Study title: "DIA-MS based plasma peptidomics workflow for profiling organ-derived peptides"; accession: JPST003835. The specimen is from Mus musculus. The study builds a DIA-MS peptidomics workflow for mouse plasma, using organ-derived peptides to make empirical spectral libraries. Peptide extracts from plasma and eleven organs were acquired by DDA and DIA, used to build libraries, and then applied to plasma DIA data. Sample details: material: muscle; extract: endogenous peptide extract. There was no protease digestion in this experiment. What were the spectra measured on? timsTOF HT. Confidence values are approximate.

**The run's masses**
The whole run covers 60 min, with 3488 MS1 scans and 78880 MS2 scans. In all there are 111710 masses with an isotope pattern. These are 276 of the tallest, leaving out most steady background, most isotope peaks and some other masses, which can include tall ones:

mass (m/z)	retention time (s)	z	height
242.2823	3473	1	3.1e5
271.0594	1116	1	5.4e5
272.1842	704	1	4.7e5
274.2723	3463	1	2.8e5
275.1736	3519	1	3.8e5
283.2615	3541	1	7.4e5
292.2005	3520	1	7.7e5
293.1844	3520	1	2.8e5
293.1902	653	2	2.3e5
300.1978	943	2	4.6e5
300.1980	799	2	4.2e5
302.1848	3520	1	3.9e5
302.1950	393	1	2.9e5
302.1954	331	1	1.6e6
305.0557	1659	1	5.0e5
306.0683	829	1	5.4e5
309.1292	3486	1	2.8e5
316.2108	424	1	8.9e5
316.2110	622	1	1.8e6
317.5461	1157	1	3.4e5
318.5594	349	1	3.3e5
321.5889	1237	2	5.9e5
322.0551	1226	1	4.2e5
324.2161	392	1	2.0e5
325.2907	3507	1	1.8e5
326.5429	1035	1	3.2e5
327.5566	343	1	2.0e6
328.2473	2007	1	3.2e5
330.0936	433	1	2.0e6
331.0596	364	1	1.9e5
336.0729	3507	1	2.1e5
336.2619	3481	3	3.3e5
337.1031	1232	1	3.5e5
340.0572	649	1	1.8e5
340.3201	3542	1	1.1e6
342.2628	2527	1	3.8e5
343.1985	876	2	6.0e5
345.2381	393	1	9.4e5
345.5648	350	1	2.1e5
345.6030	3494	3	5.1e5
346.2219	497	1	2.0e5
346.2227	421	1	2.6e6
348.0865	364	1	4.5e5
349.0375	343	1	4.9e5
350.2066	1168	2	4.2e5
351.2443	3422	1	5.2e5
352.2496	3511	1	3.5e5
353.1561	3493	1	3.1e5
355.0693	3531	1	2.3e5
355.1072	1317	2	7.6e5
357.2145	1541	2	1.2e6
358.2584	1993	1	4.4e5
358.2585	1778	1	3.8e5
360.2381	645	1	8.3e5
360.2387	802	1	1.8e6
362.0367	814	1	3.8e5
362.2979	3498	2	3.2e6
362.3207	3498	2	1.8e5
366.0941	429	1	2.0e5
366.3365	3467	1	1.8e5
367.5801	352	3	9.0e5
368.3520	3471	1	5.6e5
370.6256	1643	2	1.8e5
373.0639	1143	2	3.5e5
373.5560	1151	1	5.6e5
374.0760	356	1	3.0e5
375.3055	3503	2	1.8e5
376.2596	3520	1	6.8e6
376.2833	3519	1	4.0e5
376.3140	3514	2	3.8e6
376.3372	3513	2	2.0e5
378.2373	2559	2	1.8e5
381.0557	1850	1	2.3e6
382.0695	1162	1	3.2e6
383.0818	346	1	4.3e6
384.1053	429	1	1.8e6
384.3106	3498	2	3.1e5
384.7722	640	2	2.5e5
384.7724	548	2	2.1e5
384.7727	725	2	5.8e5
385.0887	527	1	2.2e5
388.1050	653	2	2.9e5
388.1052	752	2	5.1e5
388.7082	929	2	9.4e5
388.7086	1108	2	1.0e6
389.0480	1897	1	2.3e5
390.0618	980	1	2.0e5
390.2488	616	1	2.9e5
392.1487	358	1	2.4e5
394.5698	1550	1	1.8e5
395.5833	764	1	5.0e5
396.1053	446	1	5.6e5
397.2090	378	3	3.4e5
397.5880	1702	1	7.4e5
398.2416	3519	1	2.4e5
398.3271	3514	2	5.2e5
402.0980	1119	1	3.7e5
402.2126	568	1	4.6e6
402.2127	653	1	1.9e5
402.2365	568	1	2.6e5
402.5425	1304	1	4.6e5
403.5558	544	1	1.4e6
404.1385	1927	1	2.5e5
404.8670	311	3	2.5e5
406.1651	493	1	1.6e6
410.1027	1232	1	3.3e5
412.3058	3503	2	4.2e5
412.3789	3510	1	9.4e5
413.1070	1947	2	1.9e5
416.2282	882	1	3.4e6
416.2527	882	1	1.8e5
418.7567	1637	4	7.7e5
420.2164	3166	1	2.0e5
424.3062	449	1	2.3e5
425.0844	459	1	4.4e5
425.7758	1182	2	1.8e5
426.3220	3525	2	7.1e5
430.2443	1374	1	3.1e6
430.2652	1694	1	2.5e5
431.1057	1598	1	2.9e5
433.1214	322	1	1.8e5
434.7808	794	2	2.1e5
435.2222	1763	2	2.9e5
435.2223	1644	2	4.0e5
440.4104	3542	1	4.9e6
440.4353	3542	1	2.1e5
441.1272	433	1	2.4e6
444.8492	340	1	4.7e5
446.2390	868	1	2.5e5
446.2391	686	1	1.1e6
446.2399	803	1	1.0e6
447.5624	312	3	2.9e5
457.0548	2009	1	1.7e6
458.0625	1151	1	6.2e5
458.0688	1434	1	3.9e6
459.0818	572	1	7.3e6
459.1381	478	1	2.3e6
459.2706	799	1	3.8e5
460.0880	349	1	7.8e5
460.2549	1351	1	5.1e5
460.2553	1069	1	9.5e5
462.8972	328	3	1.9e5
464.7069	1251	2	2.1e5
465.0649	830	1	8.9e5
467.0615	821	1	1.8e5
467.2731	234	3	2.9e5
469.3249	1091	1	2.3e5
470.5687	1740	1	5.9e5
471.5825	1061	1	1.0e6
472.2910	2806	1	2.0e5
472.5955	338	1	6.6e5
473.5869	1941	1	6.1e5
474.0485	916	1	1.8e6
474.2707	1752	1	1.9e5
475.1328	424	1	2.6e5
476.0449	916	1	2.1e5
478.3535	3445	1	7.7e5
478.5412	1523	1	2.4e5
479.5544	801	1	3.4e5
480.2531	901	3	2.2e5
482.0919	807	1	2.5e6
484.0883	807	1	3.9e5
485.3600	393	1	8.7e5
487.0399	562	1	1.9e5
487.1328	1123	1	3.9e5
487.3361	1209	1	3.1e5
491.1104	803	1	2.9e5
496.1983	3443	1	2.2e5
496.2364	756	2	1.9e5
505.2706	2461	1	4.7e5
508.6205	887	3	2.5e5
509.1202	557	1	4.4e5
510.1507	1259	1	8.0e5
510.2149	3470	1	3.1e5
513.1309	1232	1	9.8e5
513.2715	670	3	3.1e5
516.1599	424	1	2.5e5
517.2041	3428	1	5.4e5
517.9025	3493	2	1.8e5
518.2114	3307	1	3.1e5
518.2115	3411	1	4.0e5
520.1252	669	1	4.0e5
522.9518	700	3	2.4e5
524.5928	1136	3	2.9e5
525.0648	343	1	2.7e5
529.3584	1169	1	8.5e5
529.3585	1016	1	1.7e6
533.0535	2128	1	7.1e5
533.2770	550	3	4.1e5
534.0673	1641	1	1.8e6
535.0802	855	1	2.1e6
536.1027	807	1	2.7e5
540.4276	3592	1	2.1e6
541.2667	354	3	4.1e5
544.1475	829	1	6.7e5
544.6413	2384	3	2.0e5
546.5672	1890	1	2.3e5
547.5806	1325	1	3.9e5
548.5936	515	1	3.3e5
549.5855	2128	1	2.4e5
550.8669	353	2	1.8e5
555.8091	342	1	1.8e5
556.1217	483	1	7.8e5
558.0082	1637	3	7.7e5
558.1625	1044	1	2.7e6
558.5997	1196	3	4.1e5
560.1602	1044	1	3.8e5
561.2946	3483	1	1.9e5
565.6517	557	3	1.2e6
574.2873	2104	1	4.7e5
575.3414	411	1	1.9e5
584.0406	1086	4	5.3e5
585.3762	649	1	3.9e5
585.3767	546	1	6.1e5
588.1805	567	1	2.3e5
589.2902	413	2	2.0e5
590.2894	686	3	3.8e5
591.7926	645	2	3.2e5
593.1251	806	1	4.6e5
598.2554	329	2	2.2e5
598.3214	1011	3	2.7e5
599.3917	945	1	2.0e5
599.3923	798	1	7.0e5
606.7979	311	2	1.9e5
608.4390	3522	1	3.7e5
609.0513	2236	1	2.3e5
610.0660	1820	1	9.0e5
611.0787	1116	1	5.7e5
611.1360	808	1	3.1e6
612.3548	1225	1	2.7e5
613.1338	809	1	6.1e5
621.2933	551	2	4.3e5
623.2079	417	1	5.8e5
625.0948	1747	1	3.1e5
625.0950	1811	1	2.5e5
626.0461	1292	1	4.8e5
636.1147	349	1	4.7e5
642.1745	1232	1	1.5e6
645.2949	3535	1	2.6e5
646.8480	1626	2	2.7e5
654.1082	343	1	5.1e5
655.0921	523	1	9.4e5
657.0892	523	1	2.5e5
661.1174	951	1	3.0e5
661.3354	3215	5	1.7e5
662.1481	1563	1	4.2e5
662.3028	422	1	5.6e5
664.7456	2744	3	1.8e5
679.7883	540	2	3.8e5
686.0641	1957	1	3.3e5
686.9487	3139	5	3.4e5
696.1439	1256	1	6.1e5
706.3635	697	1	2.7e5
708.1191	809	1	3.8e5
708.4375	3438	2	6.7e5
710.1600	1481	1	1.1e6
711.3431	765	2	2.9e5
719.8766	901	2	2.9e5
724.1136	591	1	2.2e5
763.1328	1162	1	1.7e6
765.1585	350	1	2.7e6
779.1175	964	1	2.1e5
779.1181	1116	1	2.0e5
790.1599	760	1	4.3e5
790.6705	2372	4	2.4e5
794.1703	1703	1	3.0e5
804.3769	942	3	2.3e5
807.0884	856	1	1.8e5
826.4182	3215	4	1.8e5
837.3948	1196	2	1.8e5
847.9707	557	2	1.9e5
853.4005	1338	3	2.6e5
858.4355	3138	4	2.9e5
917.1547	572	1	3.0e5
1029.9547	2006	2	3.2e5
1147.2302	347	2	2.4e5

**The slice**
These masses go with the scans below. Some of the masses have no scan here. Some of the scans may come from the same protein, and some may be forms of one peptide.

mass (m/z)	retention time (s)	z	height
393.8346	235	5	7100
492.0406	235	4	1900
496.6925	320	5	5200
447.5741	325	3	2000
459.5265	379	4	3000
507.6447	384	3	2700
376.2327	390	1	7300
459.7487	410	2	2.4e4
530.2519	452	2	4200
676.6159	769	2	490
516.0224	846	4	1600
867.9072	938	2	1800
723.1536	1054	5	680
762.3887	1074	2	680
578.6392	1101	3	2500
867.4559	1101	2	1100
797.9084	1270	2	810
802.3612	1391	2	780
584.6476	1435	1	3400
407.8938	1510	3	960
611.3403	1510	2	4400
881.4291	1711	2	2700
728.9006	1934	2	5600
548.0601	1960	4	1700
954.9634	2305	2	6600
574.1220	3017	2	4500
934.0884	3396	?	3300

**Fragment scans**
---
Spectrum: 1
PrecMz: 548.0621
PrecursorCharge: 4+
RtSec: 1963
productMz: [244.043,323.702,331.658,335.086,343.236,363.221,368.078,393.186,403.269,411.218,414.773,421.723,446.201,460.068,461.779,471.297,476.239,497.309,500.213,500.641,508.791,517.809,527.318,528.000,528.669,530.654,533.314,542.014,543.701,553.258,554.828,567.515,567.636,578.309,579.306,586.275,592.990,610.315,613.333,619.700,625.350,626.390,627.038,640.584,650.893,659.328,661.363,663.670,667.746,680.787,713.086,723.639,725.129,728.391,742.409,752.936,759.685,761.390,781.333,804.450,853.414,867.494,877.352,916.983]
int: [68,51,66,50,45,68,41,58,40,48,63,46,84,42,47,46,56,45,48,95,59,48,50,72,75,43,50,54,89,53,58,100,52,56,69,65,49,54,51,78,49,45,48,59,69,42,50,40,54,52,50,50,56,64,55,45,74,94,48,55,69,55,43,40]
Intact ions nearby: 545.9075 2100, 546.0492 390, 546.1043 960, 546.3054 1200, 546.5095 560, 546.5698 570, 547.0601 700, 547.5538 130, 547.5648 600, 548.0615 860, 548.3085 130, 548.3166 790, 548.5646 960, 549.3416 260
Assigned peaks: no assignments
Top hit: not identified

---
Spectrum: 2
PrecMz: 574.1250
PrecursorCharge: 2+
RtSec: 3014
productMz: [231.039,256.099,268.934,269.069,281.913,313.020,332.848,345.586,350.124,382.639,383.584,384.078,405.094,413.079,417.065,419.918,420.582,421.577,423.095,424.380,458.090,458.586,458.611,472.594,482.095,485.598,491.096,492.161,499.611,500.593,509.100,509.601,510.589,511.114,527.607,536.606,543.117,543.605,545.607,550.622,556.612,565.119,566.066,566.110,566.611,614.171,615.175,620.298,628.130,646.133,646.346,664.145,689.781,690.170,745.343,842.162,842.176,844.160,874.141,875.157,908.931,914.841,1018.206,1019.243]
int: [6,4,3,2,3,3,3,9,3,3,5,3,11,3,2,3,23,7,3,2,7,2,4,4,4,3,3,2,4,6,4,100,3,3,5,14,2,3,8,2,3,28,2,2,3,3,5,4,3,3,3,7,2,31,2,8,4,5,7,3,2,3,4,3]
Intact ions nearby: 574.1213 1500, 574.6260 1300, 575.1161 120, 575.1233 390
Assigned peaks: no assignments
Top hit: none found

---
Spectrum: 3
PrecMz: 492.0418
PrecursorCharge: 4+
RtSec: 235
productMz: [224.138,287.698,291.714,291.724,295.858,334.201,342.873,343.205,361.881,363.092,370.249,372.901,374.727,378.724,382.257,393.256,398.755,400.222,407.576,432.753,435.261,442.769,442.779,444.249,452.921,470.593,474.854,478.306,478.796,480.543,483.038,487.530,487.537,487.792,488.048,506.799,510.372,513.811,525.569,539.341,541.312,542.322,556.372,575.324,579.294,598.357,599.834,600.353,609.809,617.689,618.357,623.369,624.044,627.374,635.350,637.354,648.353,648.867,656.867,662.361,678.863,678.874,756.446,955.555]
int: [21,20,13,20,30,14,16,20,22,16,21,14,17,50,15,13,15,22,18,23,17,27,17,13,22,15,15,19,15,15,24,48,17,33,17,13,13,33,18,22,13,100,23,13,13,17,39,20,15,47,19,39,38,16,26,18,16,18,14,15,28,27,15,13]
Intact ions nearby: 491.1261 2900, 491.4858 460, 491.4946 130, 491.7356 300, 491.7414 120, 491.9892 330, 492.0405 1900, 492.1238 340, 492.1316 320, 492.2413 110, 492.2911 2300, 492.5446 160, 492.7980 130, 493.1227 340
Assigned peaks:
556.372 y4+
343.205 y5++ +E
756.446 y6+ +A
378.724 y6++
442.779 y7++ +K
513.811 y9++ +AA
342.873 y9+++
542.322 y10++ +G
361.881 y10+++
599.834 y11++ +D
400.222 y11+++
635.350 y12++ +A
678.874 y13++ +S
452.921 y13+++
623.369 y17+++
382.257 b3+ +PKR
541.312 b11++
470.593 b14+++ +KAE
539.341 y4-NH3+
334.201 y5-H2O++
432.753 b8-H2O++
487.537 p-H2O++++
487.792 p-NH3++++
488.048 p-NH3++++ isotope
Top hit: PKRKVSADGAAKAEPKRR, probability 0.99

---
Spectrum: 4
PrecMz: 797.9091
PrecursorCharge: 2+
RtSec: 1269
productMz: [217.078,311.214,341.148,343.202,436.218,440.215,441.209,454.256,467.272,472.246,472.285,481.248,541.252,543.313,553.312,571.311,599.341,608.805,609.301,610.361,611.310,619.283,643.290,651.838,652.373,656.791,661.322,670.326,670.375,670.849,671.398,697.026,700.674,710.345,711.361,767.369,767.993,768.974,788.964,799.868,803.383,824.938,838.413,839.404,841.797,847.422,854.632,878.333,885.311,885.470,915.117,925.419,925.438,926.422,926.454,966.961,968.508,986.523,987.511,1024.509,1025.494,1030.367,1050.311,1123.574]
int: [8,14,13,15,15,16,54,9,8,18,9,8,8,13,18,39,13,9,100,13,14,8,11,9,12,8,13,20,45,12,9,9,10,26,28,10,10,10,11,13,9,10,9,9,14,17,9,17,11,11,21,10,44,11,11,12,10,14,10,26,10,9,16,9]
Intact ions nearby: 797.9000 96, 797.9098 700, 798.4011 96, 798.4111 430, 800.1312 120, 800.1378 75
Assigned peaks:
441.209 y4+
609.301 y6+ +PA
710.345 y7+ +T
838.413 y8+ +Q
925.438 y9+ +S
1024.509 y10+ +V
1123.574 y11+ +V
670.326 y13++ +SE
343.202 b4+
472.246 b5+ +E
571.311 b6+ +V
670.375 b7+ +V
885.470 b9+ +SQ
986.523 b10+ +T
661.322 y13-H2O++
652.373 b7-H2O+
968.508 b10-H2O+
543.313 a6+
Top hit: AAISEVVSQTPAPSTH, probability 0.99

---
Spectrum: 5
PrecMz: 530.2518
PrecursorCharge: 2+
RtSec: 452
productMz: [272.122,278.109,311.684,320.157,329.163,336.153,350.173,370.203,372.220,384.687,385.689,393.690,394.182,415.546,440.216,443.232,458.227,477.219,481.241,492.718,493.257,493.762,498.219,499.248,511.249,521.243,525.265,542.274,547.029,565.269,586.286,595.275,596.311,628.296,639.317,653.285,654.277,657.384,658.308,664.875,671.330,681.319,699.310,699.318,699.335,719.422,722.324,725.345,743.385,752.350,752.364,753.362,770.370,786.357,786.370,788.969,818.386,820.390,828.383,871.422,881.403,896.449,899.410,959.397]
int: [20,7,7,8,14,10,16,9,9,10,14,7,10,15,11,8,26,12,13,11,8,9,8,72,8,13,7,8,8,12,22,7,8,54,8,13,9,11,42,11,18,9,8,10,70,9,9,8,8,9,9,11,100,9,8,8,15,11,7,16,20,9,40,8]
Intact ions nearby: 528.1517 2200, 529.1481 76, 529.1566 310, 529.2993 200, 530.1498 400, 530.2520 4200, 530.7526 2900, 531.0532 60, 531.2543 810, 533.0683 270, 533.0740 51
Assigned peaks:
818.386 y8+
370.203 b3+ +(+42.01)-AQK
499.248 b4+ +E
628.296 b5+ +E
699.335 b6+ +A
350.173 b6++
770.370 b7+ +A
385.689 b7++
899.410 b8+ +E
272.122 y3-H2O+
481.241 b4-H2O+
681.319 b6-H2O+
752.364 b7-H2O+
881.403 b8-H2O+
477.219 b9-NH3++
871.422 a8+
521.243 p-H2O++
458.227 int(KEEA)
Top hit: (+42.01)-AQKEEAAEAA, probability 0.99

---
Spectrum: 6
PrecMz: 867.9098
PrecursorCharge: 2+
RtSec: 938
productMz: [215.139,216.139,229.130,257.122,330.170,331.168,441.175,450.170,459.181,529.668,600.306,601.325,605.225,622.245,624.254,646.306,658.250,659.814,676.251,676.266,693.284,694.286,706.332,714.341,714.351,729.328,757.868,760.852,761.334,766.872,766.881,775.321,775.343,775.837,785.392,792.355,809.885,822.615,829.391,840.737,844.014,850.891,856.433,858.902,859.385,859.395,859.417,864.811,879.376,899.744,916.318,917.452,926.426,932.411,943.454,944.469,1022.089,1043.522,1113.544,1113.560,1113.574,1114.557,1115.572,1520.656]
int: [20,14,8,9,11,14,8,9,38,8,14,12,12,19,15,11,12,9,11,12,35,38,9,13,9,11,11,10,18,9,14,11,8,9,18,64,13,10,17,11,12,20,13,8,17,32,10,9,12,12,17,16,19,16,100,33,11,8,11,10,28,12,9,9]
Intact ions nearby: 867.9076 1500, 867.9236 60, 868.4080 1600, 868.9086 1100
Assigned peaks:
215.139 y2+ +PV
330.170 y3+ +D
600.306 y5+ +RN
714.351 y6+ +N
785.392 y7+ +A
856.433 y8+ +A
943.454 y9+ +S
1113.560 y11+ +AV
766.872 y14++ +QQY
459.181 b4+
622.245 b5+ +Y
693.284 b6+ +A
792.355 b7+ +V
879.376 b8+ +S
646.306 b12++
1520.656 b14+ +ND
760.852 b14++
926.426 y9-NH3+
757.868 y14-H2O++
441.175 b4-H2O+
605.225 b5-NH3+
676.251 b6-NH3+
775.321 b7-NH3+
932.411 b9-H2O+
858.902 p-H2O++
859.395 p-NH3++
229.130 int(QQ-CO)
257.122 int(QQ)
1114.557 y11+ isotope
Top hit: SDQQYAVSAANRNDPV, probability 0.99

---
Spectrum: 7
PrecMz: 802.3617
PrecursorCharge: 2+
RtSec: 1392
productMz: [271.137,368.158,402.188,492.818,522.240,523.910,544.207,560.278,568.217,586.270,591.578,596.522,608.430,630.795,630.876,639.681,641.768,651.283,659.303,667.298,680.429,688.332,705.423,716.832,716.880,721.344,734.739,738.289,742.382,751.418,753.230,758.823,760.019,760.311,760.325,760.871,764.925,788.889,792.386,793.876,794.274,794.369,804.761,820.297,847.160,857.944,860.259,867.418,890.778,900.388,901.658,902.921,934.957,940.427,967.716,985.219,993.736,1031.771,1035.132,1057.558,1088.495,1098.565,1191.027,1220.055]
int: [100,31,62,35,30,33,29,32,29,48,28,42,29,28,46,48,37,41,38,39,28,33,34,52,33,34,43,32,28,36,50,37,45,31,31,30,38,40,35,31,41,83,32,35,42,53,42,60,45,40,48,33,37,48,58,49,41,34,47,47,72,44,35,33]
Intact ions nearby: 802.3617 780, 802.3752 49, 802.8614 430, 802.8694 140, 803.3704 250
Assigned peaks:
760.325 y6+
1088.495 y9+ +SLQ
667.298 y11++ +MN
716.832 y12++ +V
271.137 b3+ +NGV
402.188 b4+ +M
630.795 b11-H2O++
659.303 b12-H2O++
Top hit: NGVMNSLQDRYGSY, probability 0.90

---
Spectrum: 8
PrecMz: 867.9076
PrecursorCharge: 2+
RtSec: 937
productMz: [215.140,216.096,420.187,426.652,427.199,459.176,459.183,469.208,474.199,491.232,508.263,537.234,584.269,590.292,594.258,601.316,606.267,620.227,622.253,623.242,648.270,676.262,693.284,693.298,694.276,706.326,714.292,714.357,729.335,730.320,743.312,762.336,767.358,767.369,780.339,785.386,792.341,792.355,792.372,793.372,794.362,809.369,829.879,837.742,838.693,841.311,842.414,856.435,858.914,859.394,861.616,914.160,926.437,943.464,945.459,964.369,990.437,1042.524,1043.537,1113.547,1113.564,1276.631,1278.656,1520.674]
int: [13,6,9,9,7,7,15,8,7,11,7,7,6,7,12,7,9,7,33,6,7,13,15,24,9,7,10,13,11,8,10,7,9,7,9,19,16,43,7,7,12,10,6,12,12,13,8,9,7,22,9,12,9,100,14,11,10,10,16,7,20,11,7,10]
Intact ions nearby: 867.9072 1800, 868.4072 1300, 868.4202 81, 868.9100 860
The same precursor as scan 6 and at about the same time. The peaks in common include that scan's b7+, b14+, y2+, y6+, y7+, y8+, y9+ and y11+.
Assigned peaks:
215.140 y2+ +PV
714.357 y6+
785.386 y7+ +A
856.435 y8+ +A
943.464 y9+ +S
1042.524 y10+ +V
1113.564 y11+ +A
1276.631 y12+ +Y
459.183 b4+
622.253 b5+ +Y
693.284 b6+ +A
792.355 b7+ +V
1520.674 b14+
809.369 b15++ +P
767.369 y7-H2O+
926.437 y9-NH3+
676.262 b6-NH3+
594.258 a5+
858.914 p-H2O++
859.394 p-NH3++
420.187 int(QQY)
Top hit: SDQQYAVSAANRNDPV, probability 0.99

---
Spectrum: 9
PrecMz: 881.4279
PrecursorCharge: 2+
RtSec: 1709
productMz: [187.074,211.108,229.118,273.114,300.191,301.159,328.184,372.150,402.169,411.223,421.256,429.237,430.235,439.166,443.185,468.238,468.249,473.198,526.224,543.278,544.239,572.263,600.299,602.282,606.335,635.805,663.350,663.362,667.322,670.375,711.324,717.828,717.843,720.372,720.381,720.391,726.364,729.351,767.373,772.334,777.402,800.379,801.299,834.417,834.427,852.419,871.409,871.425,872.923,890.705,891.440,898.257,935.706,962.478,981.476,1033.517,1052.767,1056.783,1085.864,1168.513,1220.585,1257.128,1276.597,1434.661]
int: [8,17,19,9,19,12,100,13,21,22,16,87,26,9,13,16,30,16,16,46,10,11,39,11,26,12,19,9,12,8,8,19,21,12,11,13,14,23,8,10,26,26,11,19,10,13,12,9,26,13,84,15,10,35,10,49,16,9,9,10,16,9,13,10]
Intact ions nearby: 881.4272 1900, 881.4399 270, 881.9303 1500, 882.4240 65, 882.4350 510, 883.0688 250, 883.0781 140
Assigned peaks:
421.256 y3+ +RVF
606.335 y6+ +GGA
663.362 y7+ +G
720.381 y8+ +G
777.402 y9+ +G
834.417 y10+ +G
891.440 y11+ +G
962.478 y12+ +A
1033.517 y13+ +A
1276.597 y16+ +GGE
667.322 y17++ +G
1434.661 y18+ +T
717.843 y18++
767.373 y19++ +V
229.118 b2+ +(+42.01)-SV
328.184 b3+ +V
429.237 b4+ +T
543.278 b6+ +GG
600.299 b7+ +G
729.351 b8+ +E
800.379 b9+ +A
871.409 b10+ +A
211.108 b2-H2O+
411.223 b4-H2O+
468.249 b5-H2O+
711.324 b8-H2O+
300.191 a3+
872.923 p-NH3++
Top hit: (+42.01)-SVVTGGGEAAGGGGGGGARVF, probability 0.99

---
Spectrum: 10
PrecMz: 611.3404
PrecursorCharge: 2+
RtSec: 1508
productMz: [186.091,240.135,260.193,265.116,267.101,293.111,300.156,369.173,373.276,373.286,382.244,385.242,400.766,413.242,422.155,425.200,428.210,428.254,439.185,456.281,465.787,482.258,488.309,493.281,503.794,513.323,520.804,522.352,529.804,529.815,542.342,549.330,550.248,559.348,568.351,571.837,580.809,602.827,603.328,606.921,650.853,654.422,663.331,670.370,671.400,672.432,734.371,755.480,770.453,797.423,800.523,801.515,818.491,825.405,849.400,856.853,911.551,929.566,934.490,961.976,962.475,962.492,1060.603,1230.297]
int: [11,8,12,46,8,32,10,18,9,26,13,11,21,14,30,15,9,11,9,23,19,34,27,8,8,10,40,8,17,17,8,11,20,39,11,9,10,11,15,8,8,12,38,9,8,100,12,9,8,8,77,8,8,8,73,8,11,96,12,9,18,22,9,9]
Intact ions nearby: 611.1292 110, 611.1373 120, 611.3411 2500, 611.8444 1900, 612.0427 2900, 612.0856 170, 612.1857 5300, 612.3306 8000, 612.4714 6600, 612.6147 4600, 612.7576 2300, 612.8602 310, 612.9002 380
Assigned peaks:
260.193 y2+ +LK
373.286 y3+ +I
488.309 y4+ +D
559.348 y5+ +A
672.432 y6+ +L
800.523 y7+ +K
400.766 y7++
929.566 y8+ +E
529.804 y9++ +E
293.111 b2+ +YE
422.155 b3+ +E
550.248 b4+ +K
663.331 b5+ +L
734.371 b6+ +A
849.400 b7+ +D
425.200 b7++
962.475 b8+ +I
654.422 y6-H2O+
911.551 y8-H2O+
456.281 y8-H2O++
520.804 y9-H2O++
265.116 a2+
934.490 a8+
602.827 p-NH3++
300.156 int(LAD)
413.242 int(LADI)
428.254 int(KLAD)
603.328 p-NH3++ isotope
Top hit: YEEKLADILK, probability 0.99

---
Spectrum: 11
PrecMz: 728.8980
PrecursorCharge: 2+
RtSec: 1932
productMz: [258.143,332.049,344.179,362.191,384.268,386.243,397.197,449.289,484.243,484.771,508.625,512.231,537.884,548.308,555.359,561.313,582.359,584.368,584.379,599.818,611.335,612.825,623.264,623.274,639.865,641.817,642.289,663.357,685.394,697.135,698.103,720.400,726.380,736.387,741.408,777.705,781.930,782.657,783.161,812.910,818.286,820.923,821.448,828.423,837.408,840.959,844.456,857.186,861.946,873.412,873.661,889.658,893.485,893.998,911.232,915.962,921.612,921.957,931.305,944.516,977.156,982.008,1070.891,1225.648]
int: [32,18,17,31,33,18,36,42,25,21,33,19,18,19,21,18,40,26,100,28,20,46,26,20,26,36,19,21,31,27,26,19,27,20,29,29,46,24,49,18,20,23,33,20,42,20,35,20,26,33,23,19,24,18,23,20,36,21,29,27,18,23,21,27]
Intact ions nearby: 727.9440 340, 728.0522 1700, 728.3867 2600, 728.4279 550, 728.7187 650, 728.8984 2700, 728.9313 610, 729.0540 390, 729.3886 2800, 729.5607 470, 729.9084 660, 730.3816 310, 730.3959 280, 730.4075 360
Assigned peaks:
362.191 y3+ +ETL
873.412 y8+
685.394 y13++
386.243 b4+
584.379 b6+ +VV
548.308 b11++
612.825 b12++ +E
663.357 b13++ +T
344.179 y3-H2O+
Top hit: SLKGVVPEDAVETL, probability 0.90

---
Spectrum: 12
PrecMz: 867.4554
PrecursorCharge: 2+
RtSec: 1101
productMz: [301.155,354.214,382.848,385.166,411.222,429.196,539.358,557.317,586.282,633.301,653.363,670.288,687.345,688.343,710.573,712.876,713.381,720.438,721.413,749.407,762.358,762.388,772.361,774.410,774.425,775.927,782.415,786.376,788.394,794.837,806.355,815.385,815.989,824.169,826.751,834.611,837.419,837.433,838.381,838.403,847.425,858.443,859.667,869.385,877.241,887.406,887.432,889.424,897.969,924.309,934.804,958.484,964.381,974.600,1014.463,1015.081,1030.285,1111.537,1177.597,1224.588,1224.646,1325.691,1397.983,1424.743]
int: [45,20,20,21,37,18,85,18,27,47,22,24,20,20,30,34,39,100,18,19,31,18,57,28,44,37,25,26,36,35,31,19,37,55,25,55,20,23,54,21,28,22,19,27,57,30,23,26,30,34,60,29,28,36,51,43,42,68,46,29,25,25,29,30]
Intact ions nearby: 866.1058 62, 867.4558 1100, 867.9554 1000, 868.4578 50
Assigned peaks:
411.222 y3+ +TKY
720.438 y6+ +PIV
1177.597 y10+
653.363 y11++ +K
774.425 y13++ +LE
429.196 b4+
815.385 b7+ +KEE
1014.463 b9+ +AQ
1111.537 b10+ +P
1224.588 b11+ +I
1424.743 b13+ +VT
712.876 b13++
869.385 b8-NH3+
858.443 p-H2O++
539.358 int(PIVTK)
713.381 b13++ isotope
Top hit: GELEKEEAQPIVTKY, probability 0.99

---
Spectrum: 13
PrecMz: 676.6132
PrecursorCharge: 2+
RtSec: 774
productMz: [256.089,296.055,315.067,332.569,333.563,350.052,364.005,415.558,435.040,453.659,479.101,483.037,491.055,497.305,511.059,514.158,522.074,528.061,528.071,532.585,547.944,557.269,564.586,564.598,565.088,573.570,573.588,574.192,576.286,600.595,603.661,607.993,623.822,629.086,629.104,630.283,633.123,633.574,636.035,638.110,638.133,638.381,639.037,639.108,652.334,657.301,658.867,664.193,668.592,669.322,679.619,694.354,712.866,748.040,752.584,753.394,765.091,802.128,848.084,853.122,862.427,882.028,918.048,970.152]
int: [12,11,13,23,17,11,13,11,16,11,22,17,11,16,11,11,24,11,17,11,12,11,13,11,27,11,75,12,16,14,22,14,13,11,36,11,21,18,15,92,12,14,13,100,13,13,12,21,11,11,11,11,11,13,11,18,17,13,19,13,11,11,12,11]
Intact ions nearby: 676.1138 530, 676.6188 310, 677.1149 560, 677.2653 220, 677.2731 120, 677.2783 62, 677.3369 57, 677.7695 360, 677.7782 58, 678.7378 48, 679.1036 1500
Assigned peaks: no assignments
Top hit: none found

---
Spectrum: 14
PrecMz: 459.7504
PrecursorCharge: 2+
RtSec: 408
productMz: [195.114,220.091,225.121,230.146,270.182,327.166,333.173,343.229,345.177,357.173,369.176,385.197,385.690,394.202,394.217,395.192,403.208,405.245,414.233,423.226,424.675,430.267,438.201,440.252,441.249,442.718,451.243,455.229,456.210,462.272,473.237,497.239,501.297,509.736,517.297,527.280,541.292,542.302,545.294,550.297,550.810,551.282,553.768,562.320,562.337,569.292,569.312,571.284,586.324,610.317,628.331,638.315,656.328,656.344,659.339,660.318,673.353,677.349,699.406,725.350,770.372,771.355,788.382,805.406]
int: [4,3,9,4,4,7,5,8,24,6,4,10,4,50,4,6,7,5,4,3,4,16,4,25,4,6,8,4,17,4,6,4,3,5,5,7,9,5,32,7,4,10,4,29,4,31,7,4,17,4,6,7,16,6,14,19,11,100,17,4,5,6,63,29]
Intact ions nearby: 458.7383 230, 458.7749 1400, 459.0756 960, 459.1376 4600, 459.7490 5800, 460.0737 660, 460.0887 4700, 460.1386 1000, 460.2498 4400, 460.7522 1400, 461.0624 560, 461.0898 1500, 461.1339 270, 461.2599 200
Assigned peaks:
220.091 y2+ +SN
333.173 y3+ +I
562.320 y5+ +TK
677.349 y6+ +D
805.406 y7+ +Q
403.208 y7++
357.173 b3+ +LQD
586.324 b5+ +TK
699.406 b6+ +I
545.294 y5-NH3+
659.339 y6-H2O+
660.318 y6-NH3+
788.382 y7-NH3+
394.202 y7-H2O++
225.121 b2-NH3+
569.292 b5-NH3+
451.243 p-NH3++
327.166 int(DTK-H2O)
345.177 int(DTK)
430.267 int(TKIS)
473.237 int(QDTK)
Top hit: LQDTKISN, probability 0.98

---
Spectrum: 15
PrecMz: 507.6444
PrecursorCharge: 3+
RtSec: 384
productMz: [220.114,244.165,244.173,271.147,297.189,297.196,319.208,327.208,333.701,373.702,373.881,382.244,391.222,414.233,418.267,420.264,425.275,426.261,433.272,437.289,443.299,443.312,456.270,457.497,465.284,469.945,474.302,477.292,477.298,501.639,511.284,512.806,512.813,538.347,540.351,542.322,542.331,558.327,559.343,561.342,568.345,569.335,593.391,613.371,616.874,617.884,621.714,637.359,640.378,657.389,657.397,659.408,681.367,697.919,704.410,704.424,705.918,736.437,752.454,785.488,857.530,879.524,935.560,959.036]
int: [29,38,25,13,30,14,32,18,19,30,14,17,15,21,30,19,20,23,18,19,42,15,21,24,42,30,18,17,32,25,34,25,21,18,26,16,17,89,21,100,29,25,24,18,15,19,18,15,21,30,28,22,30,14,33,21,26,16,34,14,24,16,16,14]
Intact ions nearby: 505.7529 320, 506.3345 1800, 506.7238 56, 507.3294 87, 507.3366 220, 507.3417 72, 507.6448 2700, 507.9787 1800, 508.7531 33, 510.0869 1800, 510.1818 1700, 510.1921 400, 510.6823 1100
Assigned peaks:
244.165 y2+ +PK
443.299 y4+ +AK
558.327 y5+ +D
657.389 y6+ +V
785.488 y7+ +K
477.292 y9++ +PA
512.813 y10++ +A
561.342 y11++ +P
704.424 y14++ +SAK
568.345 b6+
736.437 b8+ +PA
640.378 y6-NH3+
935.560 y9-H2O+
616.874 y12-NH3++
382.244 b4-H2O+
540.351 a6+
501.639 p-H2O+++
414.233 int(AKVD)
465.284 int(PAPAK)
Top hit: LSAKPAPAKVDAKPK, probability 0.99

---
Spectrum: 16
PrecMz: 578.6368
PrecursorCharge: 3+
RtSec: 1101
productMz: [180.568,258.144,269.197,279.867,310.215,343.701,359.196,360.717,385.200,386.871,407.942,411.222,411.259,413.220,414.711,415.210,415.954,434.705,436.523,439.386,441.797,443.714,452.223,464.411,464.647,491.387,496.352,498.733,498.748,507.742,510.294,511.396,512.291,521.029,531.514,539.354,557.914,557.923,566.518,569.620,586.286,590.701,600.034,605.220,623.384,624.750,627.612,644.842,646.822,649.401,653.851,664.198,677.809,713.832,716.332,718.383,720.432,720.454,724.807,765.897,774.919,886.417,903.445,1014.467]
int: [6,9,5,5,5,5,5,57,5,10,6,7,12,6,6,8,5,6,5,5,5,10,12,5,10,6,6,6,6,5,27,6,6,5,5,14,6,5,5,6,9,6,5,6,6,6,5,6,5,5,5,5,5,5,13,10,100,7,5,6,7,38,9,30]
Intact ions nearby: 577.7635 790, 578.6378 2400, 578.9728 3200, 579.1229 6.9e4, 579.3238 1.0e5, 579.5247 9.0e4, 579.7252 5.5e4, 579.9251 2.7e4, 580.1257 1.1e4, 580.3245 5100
The same neutral mass as scan 12, in a different charge state and at about the same time. Shared peaks include that scan's b9+, y3+ and y6+.
Assigned peaks:
411.222 y3+ +TKY
510.294 y4+ +V
623.384 y5+ +I
720.432 y6+ +P
360.717 y6++
886.417 b8+
443.714 b8++
1014.467 b9+ +Q
507.742 b9++
644.842 y11-NH3++
765.897 y13-NH3++
434.705 b8-H2O++
498.733 b9-H2O++
258.144 int(EK)
310.215 int(PIV)
411.259 int(PIVT)
539.354 int(PIVTK)
Top hit: GELEKEEAQPIVTKY, probability 0.90

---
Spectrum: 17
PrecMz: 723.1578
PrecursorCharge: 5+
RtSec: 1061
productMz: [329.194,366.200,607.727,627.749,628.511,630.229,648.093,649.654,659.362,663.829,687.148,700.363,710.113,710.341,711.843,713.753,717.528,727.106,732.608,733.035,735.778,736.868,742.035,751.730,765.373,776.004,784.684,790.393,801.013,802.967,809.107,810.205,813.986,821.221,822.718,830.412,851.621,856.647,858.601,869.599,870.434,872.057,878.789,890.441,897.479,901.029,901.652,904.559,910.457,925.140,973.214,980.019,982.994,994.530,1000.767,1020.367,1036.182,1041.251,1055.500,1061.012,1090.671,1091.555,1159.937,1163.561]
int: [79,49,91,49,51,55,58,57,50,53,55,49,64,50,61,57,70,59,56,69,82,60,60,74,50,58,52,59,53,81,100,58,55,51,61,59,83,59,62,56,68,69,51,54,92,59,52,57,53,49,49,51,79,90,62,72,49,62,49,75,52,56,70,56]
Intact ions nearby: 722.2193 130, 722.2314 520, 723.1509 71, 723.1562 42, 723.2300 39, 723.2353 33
Assigned peaks: no assignments
Top hit: unidentified

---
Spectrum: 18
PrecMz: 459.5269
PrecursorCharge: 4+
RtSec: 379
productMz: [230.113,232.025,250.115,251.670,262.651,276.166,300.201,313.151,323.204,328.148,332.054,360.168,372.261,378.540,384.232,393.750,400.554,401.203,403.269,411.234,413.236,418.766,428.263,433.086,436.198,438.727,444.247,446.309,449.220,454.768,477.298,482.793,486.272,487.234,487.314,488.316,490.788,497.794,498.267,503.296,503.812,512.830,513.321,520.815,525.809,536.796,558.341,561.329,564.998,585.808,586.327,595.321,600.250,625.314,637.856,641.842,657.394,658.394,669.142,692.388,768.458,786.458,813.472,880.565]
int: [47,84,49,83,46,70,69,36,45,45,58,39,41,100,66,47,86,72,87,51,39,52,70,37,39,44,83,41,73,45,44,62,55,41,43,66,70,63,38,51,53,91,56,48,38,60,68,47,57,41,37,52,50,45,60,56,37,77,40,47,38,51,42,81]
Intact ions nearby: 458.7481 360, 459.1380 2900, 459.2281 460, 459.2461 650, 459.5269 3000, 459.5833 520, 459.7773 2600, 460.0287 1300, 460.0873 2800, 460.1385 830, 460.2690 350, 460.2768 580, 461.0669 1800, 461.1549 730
Relative to scan 15, the neutral mass is about 314.17 Da heavier. Shared peaks include scan 15's y6+, y9++ and y11++.
Assigned peaks:
372.261 y3+ +KPK
657.394 y6+ +VDA
477.298 y9++ +PAK
561.329 y11++ +PA
428.263 b4+
586.327 b6+ +SA
525.809 b11++
768.458 y7-NH3+
503.812 y10-H2O++
411.234 b4-NH3+
498.267 b5-NH3+
558.341 a6+
Top hit: SARLSAKPAPAKVDAKPK, probability 0.90

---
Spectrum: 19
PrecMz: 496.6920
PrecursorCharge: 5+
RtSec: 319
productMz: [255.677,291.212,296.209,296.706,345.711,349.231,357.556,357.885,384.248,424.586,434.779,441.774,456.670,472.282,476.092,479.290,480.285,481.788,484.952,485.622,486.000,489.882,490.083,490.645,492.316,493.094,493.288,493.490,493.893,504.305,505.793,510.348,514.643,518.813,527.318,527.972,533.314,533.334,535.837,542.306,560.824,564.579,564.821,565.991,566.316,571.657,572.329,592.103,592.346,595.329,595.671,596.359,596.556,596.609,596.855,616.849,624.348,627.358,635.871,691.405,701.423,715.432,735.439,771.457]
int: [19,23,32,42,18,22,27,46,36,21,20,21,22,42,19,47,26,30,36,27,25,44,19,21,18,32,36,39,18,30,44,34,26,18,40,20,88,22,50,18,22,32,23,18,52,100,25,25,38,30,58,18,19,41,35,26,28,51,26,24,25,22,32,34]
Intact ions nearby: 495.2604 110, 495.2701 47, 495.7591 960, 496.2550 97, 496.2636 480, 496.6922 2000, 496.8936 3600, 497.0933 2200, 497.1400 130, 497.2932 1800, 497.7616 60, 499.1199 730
Against scan 3, this peptide measures about 514.29 Da heavier. Moved by the same mass, divided by the ion's charge: scan 3's y6++ to 635.871 (y11++ here), y11+++ to 571.657 (y16+++ here), y13+++ to 624.348 (y18+++ here).
Assigned peaks:
535.837 y9++
357.556 y9+++
635.871 y11++ +AE
735.439 y13++ +AK
571.657 y16+++ +DGA
595.329 y17+++ +A
624.348 y18+++ +S
510.348 b4+
255.677 b4++
384.248 b7++ +VSA
505.793 b10++ +DGA
527.318 y9-NH3++
627.358 y11-NH3++
691.405 y12-NH3++
296.209 b5-H2O++
596.359 b12-H2O++
493.094 p-H2O^5
493.288 p-NH3^5
493.490 p-NH3^5 isotope
Top hit: PKRKVSADGAAKAEPKRRSARLS, probability 0.90

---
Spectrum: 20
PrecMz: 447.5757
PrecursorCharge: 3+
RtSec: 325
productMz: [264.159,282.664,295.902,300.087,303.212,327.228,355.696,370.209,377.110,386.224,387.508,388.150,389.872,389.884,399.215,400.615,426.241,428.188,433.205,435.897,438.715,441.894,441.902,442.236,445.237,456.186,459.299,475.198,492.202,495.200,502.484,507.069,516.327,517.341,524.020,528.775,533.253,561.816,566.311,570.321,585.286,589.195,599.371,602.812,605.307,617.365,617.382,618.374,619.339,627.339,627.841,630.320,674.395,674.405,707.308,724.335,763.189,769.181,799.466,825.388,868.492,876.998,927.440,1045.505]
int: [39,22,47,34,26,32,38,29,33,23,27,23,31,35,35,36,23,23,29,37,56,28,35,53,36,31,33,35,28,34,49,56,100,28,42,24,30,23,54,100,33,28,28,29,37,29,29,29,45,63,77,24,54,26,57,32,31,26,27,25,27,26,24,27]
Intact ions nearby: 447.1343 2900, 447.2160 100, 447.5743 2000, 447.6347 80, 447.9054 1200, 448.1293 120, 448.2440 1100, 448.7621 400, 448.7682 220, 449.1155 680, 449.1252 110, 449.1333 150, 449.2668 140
Assigned peaks:
303.212 y2+ +KR
459.299 y4+ +GV
516.327 y5+ +G
617.365 y6+ +T
674.395 y7+ +G
386.224 y8++ +P
868.492 y9+ +P
570.321 y11++ +DR
627.339 y12++ +N
724.335 b7+
825.388 b8+ +T
599.371 y6-H2O+
426.241 y9-NH3++
300.087 b3-NH3+
456.186 b4-NH3+
707.308 b7-NH3+
441.894 p-NH3+++
627.841 y12++ isotope
Top hit: SNDRPPGTGGVKR, probability 0.99

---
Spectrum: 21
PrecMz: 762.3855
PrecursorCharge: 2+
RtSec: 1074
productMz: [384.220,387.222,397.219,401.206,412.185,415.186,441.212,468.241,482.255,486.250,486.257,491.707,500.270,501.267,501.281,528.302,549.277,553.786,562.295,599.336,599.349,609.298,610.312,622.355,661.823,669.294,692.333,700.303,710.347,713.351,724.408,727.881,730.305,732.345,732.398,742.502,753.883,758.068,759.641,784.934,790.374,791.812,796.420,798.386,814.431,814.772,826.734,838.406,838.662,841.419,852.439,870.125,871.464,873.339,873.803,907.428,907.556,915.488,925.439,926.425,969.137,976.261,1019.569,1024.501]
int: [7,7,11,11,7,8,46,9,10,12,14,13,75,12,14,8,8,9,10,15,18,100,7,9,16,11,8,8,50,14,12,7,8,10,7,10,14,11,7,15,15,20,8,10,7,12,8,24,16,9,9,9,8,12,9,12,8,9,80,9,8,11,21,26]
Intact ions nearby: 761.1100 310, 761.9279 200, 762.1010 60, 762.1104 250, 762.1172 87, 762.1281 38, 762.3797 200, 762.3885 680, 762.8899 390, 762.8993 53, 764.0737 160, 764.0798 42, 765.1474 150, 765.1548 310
Against scan 4, the neutral mass is about 71.05 Da lighter. Recurring here: scan 4's y4+, y6+, y7+, y8+, y9+ and y10+. Shifted by that mass: scan 4's b5+ to 401.206 (b4+ here), b6+ to 500.270 (b5+ here), b7+ to 599.336 (b6+ here), b9+ to 814.431 (b8+ here), b10+ to 915.488 (b9+ here).
Assigned peaks:
441.212 y4+
609.298 y6+ +PA
710.347 y7+ +T
838.406 y8+ +Q
925.439 y9+ +S
1024.501 y10+ +V
562.295 y11++ +V
401.206 b4+
500.270 b5+ +V
599.336 b6+ +V
814.431 b8+ +SQ
915.488 b9+ +T
692.333 y7-H2O+
907.428 y9-H2O+
553.786 y11-NH3++
661.823 y13-NH3++
482.255 b5-H2O+
796.420 b8-H2O+
753.883 p-NH3++
Top hit: AISEVVSQTPAPSTH, probability 0.99

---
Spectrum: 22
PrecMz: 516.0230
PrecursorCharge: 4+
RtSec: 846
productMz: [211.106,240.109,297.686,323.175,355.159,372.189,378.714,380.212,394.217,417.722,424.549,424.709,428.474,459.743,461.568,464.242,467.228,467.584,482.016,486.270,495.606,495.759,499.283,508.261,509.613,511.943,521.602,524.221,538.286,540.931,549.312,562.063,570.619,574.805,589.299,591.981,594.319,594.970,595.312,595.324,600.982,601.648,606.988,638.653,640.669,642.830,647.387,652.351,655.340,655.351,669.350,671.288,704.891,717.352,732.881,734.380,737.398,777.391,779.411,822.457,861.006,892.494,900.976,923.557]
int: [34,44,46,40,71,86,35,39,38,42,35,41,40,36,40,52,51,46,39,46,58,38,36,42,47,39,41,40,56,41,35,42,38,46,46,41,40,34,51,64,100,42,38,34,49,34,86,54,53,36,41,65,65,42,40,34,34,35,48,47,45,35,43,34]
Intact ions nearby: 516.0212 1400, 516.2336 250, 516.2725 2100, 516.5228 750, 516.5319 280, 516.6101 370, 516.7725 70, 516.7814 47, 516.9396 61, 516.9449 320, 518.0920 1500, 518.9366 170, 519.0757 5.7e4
Assigned peaks: no assignments
Top hit: unassigned

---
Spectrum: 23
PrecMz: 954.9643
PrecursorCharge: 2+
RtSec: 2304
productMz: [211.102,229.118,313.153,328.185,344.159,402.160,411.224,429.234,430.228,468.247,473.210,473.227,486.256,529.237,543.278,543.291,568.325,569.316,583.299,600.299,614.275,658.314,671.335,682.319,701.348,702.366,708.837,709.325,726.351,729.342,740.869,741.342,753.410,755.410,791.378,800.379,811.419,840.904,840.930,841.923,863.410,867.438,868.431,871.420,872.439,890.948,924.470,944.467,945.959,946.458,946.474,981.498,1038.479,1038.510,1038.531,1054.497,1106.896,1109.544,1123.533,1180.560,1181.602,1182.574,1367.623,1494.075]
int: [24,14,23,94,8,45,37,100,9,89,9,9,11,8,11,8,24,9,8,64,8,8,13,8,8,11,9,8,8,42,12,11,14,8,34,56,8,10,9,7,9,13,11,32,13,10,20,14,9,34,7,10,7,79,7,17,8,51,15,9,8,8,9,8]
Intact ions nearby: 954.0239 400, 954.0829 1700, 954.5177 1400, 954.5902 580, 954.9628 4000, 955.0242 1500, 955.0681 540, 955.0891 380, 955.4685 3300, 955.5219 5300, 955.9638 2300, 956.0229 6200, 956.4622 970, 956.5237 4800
Relative to scan 9, the neutral mass is about 147.07 Da heavier. The peaks in common include that scan's b2+, b3+, b4+, b6+, b7+, b8+, b9+ and b10+. Shifted by that mass: scan 9's y3+ to 568.325 (y4+ here), y6+ to 753.410 (y7+ here), y8+ to 867.438 (y9+ here), y9+ to 924.470 (y10+ here), y10+ to 981.498 (y11+ here).
Assigned peaks:
313.153 y2+ +FF
568.325 y4+ +RV
753.410 y7+ +GGA
867.438 y9+ +GG
924.470 y10+ +G
981.498 y11+ +G
1038.510 y12+ +G
1109.544 y13+ +A
791.378 y19++
840.904 y20++ +V
229.118 b2+ +(+42.01)-SV
328.185 b3+ +V
429.234 b4+ +T
486.256 b5+ +G
543.278 b6+ +G
600.299 b7+ +G
729.342 b8+ +E
800.379 b9+ +A
871.420 b10+ +A
872.439 b21++
411.224 b4-H2O+
468.247 b5-H2O+
863.410 b21-H2O++
701.348 a8+
945.959 p-H2O++
946.458 p-NH3++
Top hit: (+42.01)-SVVTGGGEAAGGGGGGGARVFF, probability 0.99

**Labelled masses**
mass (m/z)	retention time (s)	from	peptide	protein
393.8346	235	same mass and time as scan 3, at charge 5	PKRKVSADGAAKAEPKRR	Hmgn1
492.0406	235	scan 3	PKRKVSADGAAKAEPKRR	Hmgn1
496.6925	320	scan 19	PKRKVSADGAAKAEPKRRSARLS	Hmgn1
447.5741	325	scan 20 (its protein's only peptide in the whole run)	SNDRPPGTGGVKR	Adss1 (rests on one peptide)
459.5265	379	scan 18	SARLSAKPAPAKVDAKPK	Hmgn1
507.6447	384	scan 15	LSAKPAPAKVDAKPK	Hmgn1
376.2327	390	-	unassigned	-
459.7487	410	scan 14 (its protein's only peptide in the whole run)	LQDTKISN	Tmpo (rests on one peptide)
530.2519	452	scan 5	(+42.01)-AQKEEAAEAA	Apobec2
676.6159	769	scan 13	unassigned	-
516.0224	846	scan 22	unassigned	-
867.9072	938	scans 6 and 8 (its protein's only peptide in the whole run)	SDQQYAVSAANRNDPV	Stac3 (rests on one peptide)
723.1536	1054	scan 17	unassigned	-
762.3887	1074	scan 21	AISEVVSQTPAPSTH	Cast
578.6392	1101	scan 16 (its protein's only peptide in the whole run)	GELEKEEAQPIVTKY	Hnrnpul2 (rests on one peptide)
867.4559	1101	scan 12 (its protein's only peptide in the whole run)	GELEKEEAQPIVTKY	Hnrnpul2 (rests on one peptide)
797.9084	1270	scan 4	AAISEVVSQTPAPSTH	Cast
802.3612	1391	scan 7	NGVMNSLQDRYGSY	Arfgap2
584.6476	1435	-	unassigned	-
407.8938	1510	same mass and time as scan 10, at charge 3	YEEKLADILK	Apobec2
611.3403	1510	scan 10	YEEKLADILK	Apobec2
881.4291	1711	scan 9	(+42.01)-SVVTGGGEAAGGGGGGGARVF	Ppp1r14c
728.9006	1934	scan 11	SLKGVVPEDAVETL	Cast
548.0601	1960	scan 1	unassigned	-
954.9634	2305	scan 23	(+42.01)-SVVTGGGEAAGGGGGGGARVFF	Ppp1r14c
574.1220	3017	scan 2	unassigned	-
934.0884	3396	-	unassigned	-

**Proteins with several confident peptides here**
- Scans 3, 15, 18 and 19: 4 peptides of Non-histone chromosomal protein HMG-14 (Hmgn1, P18608). These scans cover residues 2-37 of its 96 residues.
- Scans 4, 11 and 21: 3 peptides of Calpastatin (Cast, P51125). These scans cover residues 502-515 and 615-630 of its 788 residues.
- Scans 5 and 10: 2 peptides of C->U-editing enzyme APOBEC-2 (Apobec2, Q9WV35). These scans cover residues 2-11 and 215-224 of its 224 residues.
- Scans 9 and 23: 2 peptides of Protein phosphatase 1 regulatory subunit 14C (Ppp1r14c, Q8R4S0). These scans cover residues 2-23 of its 164 residues.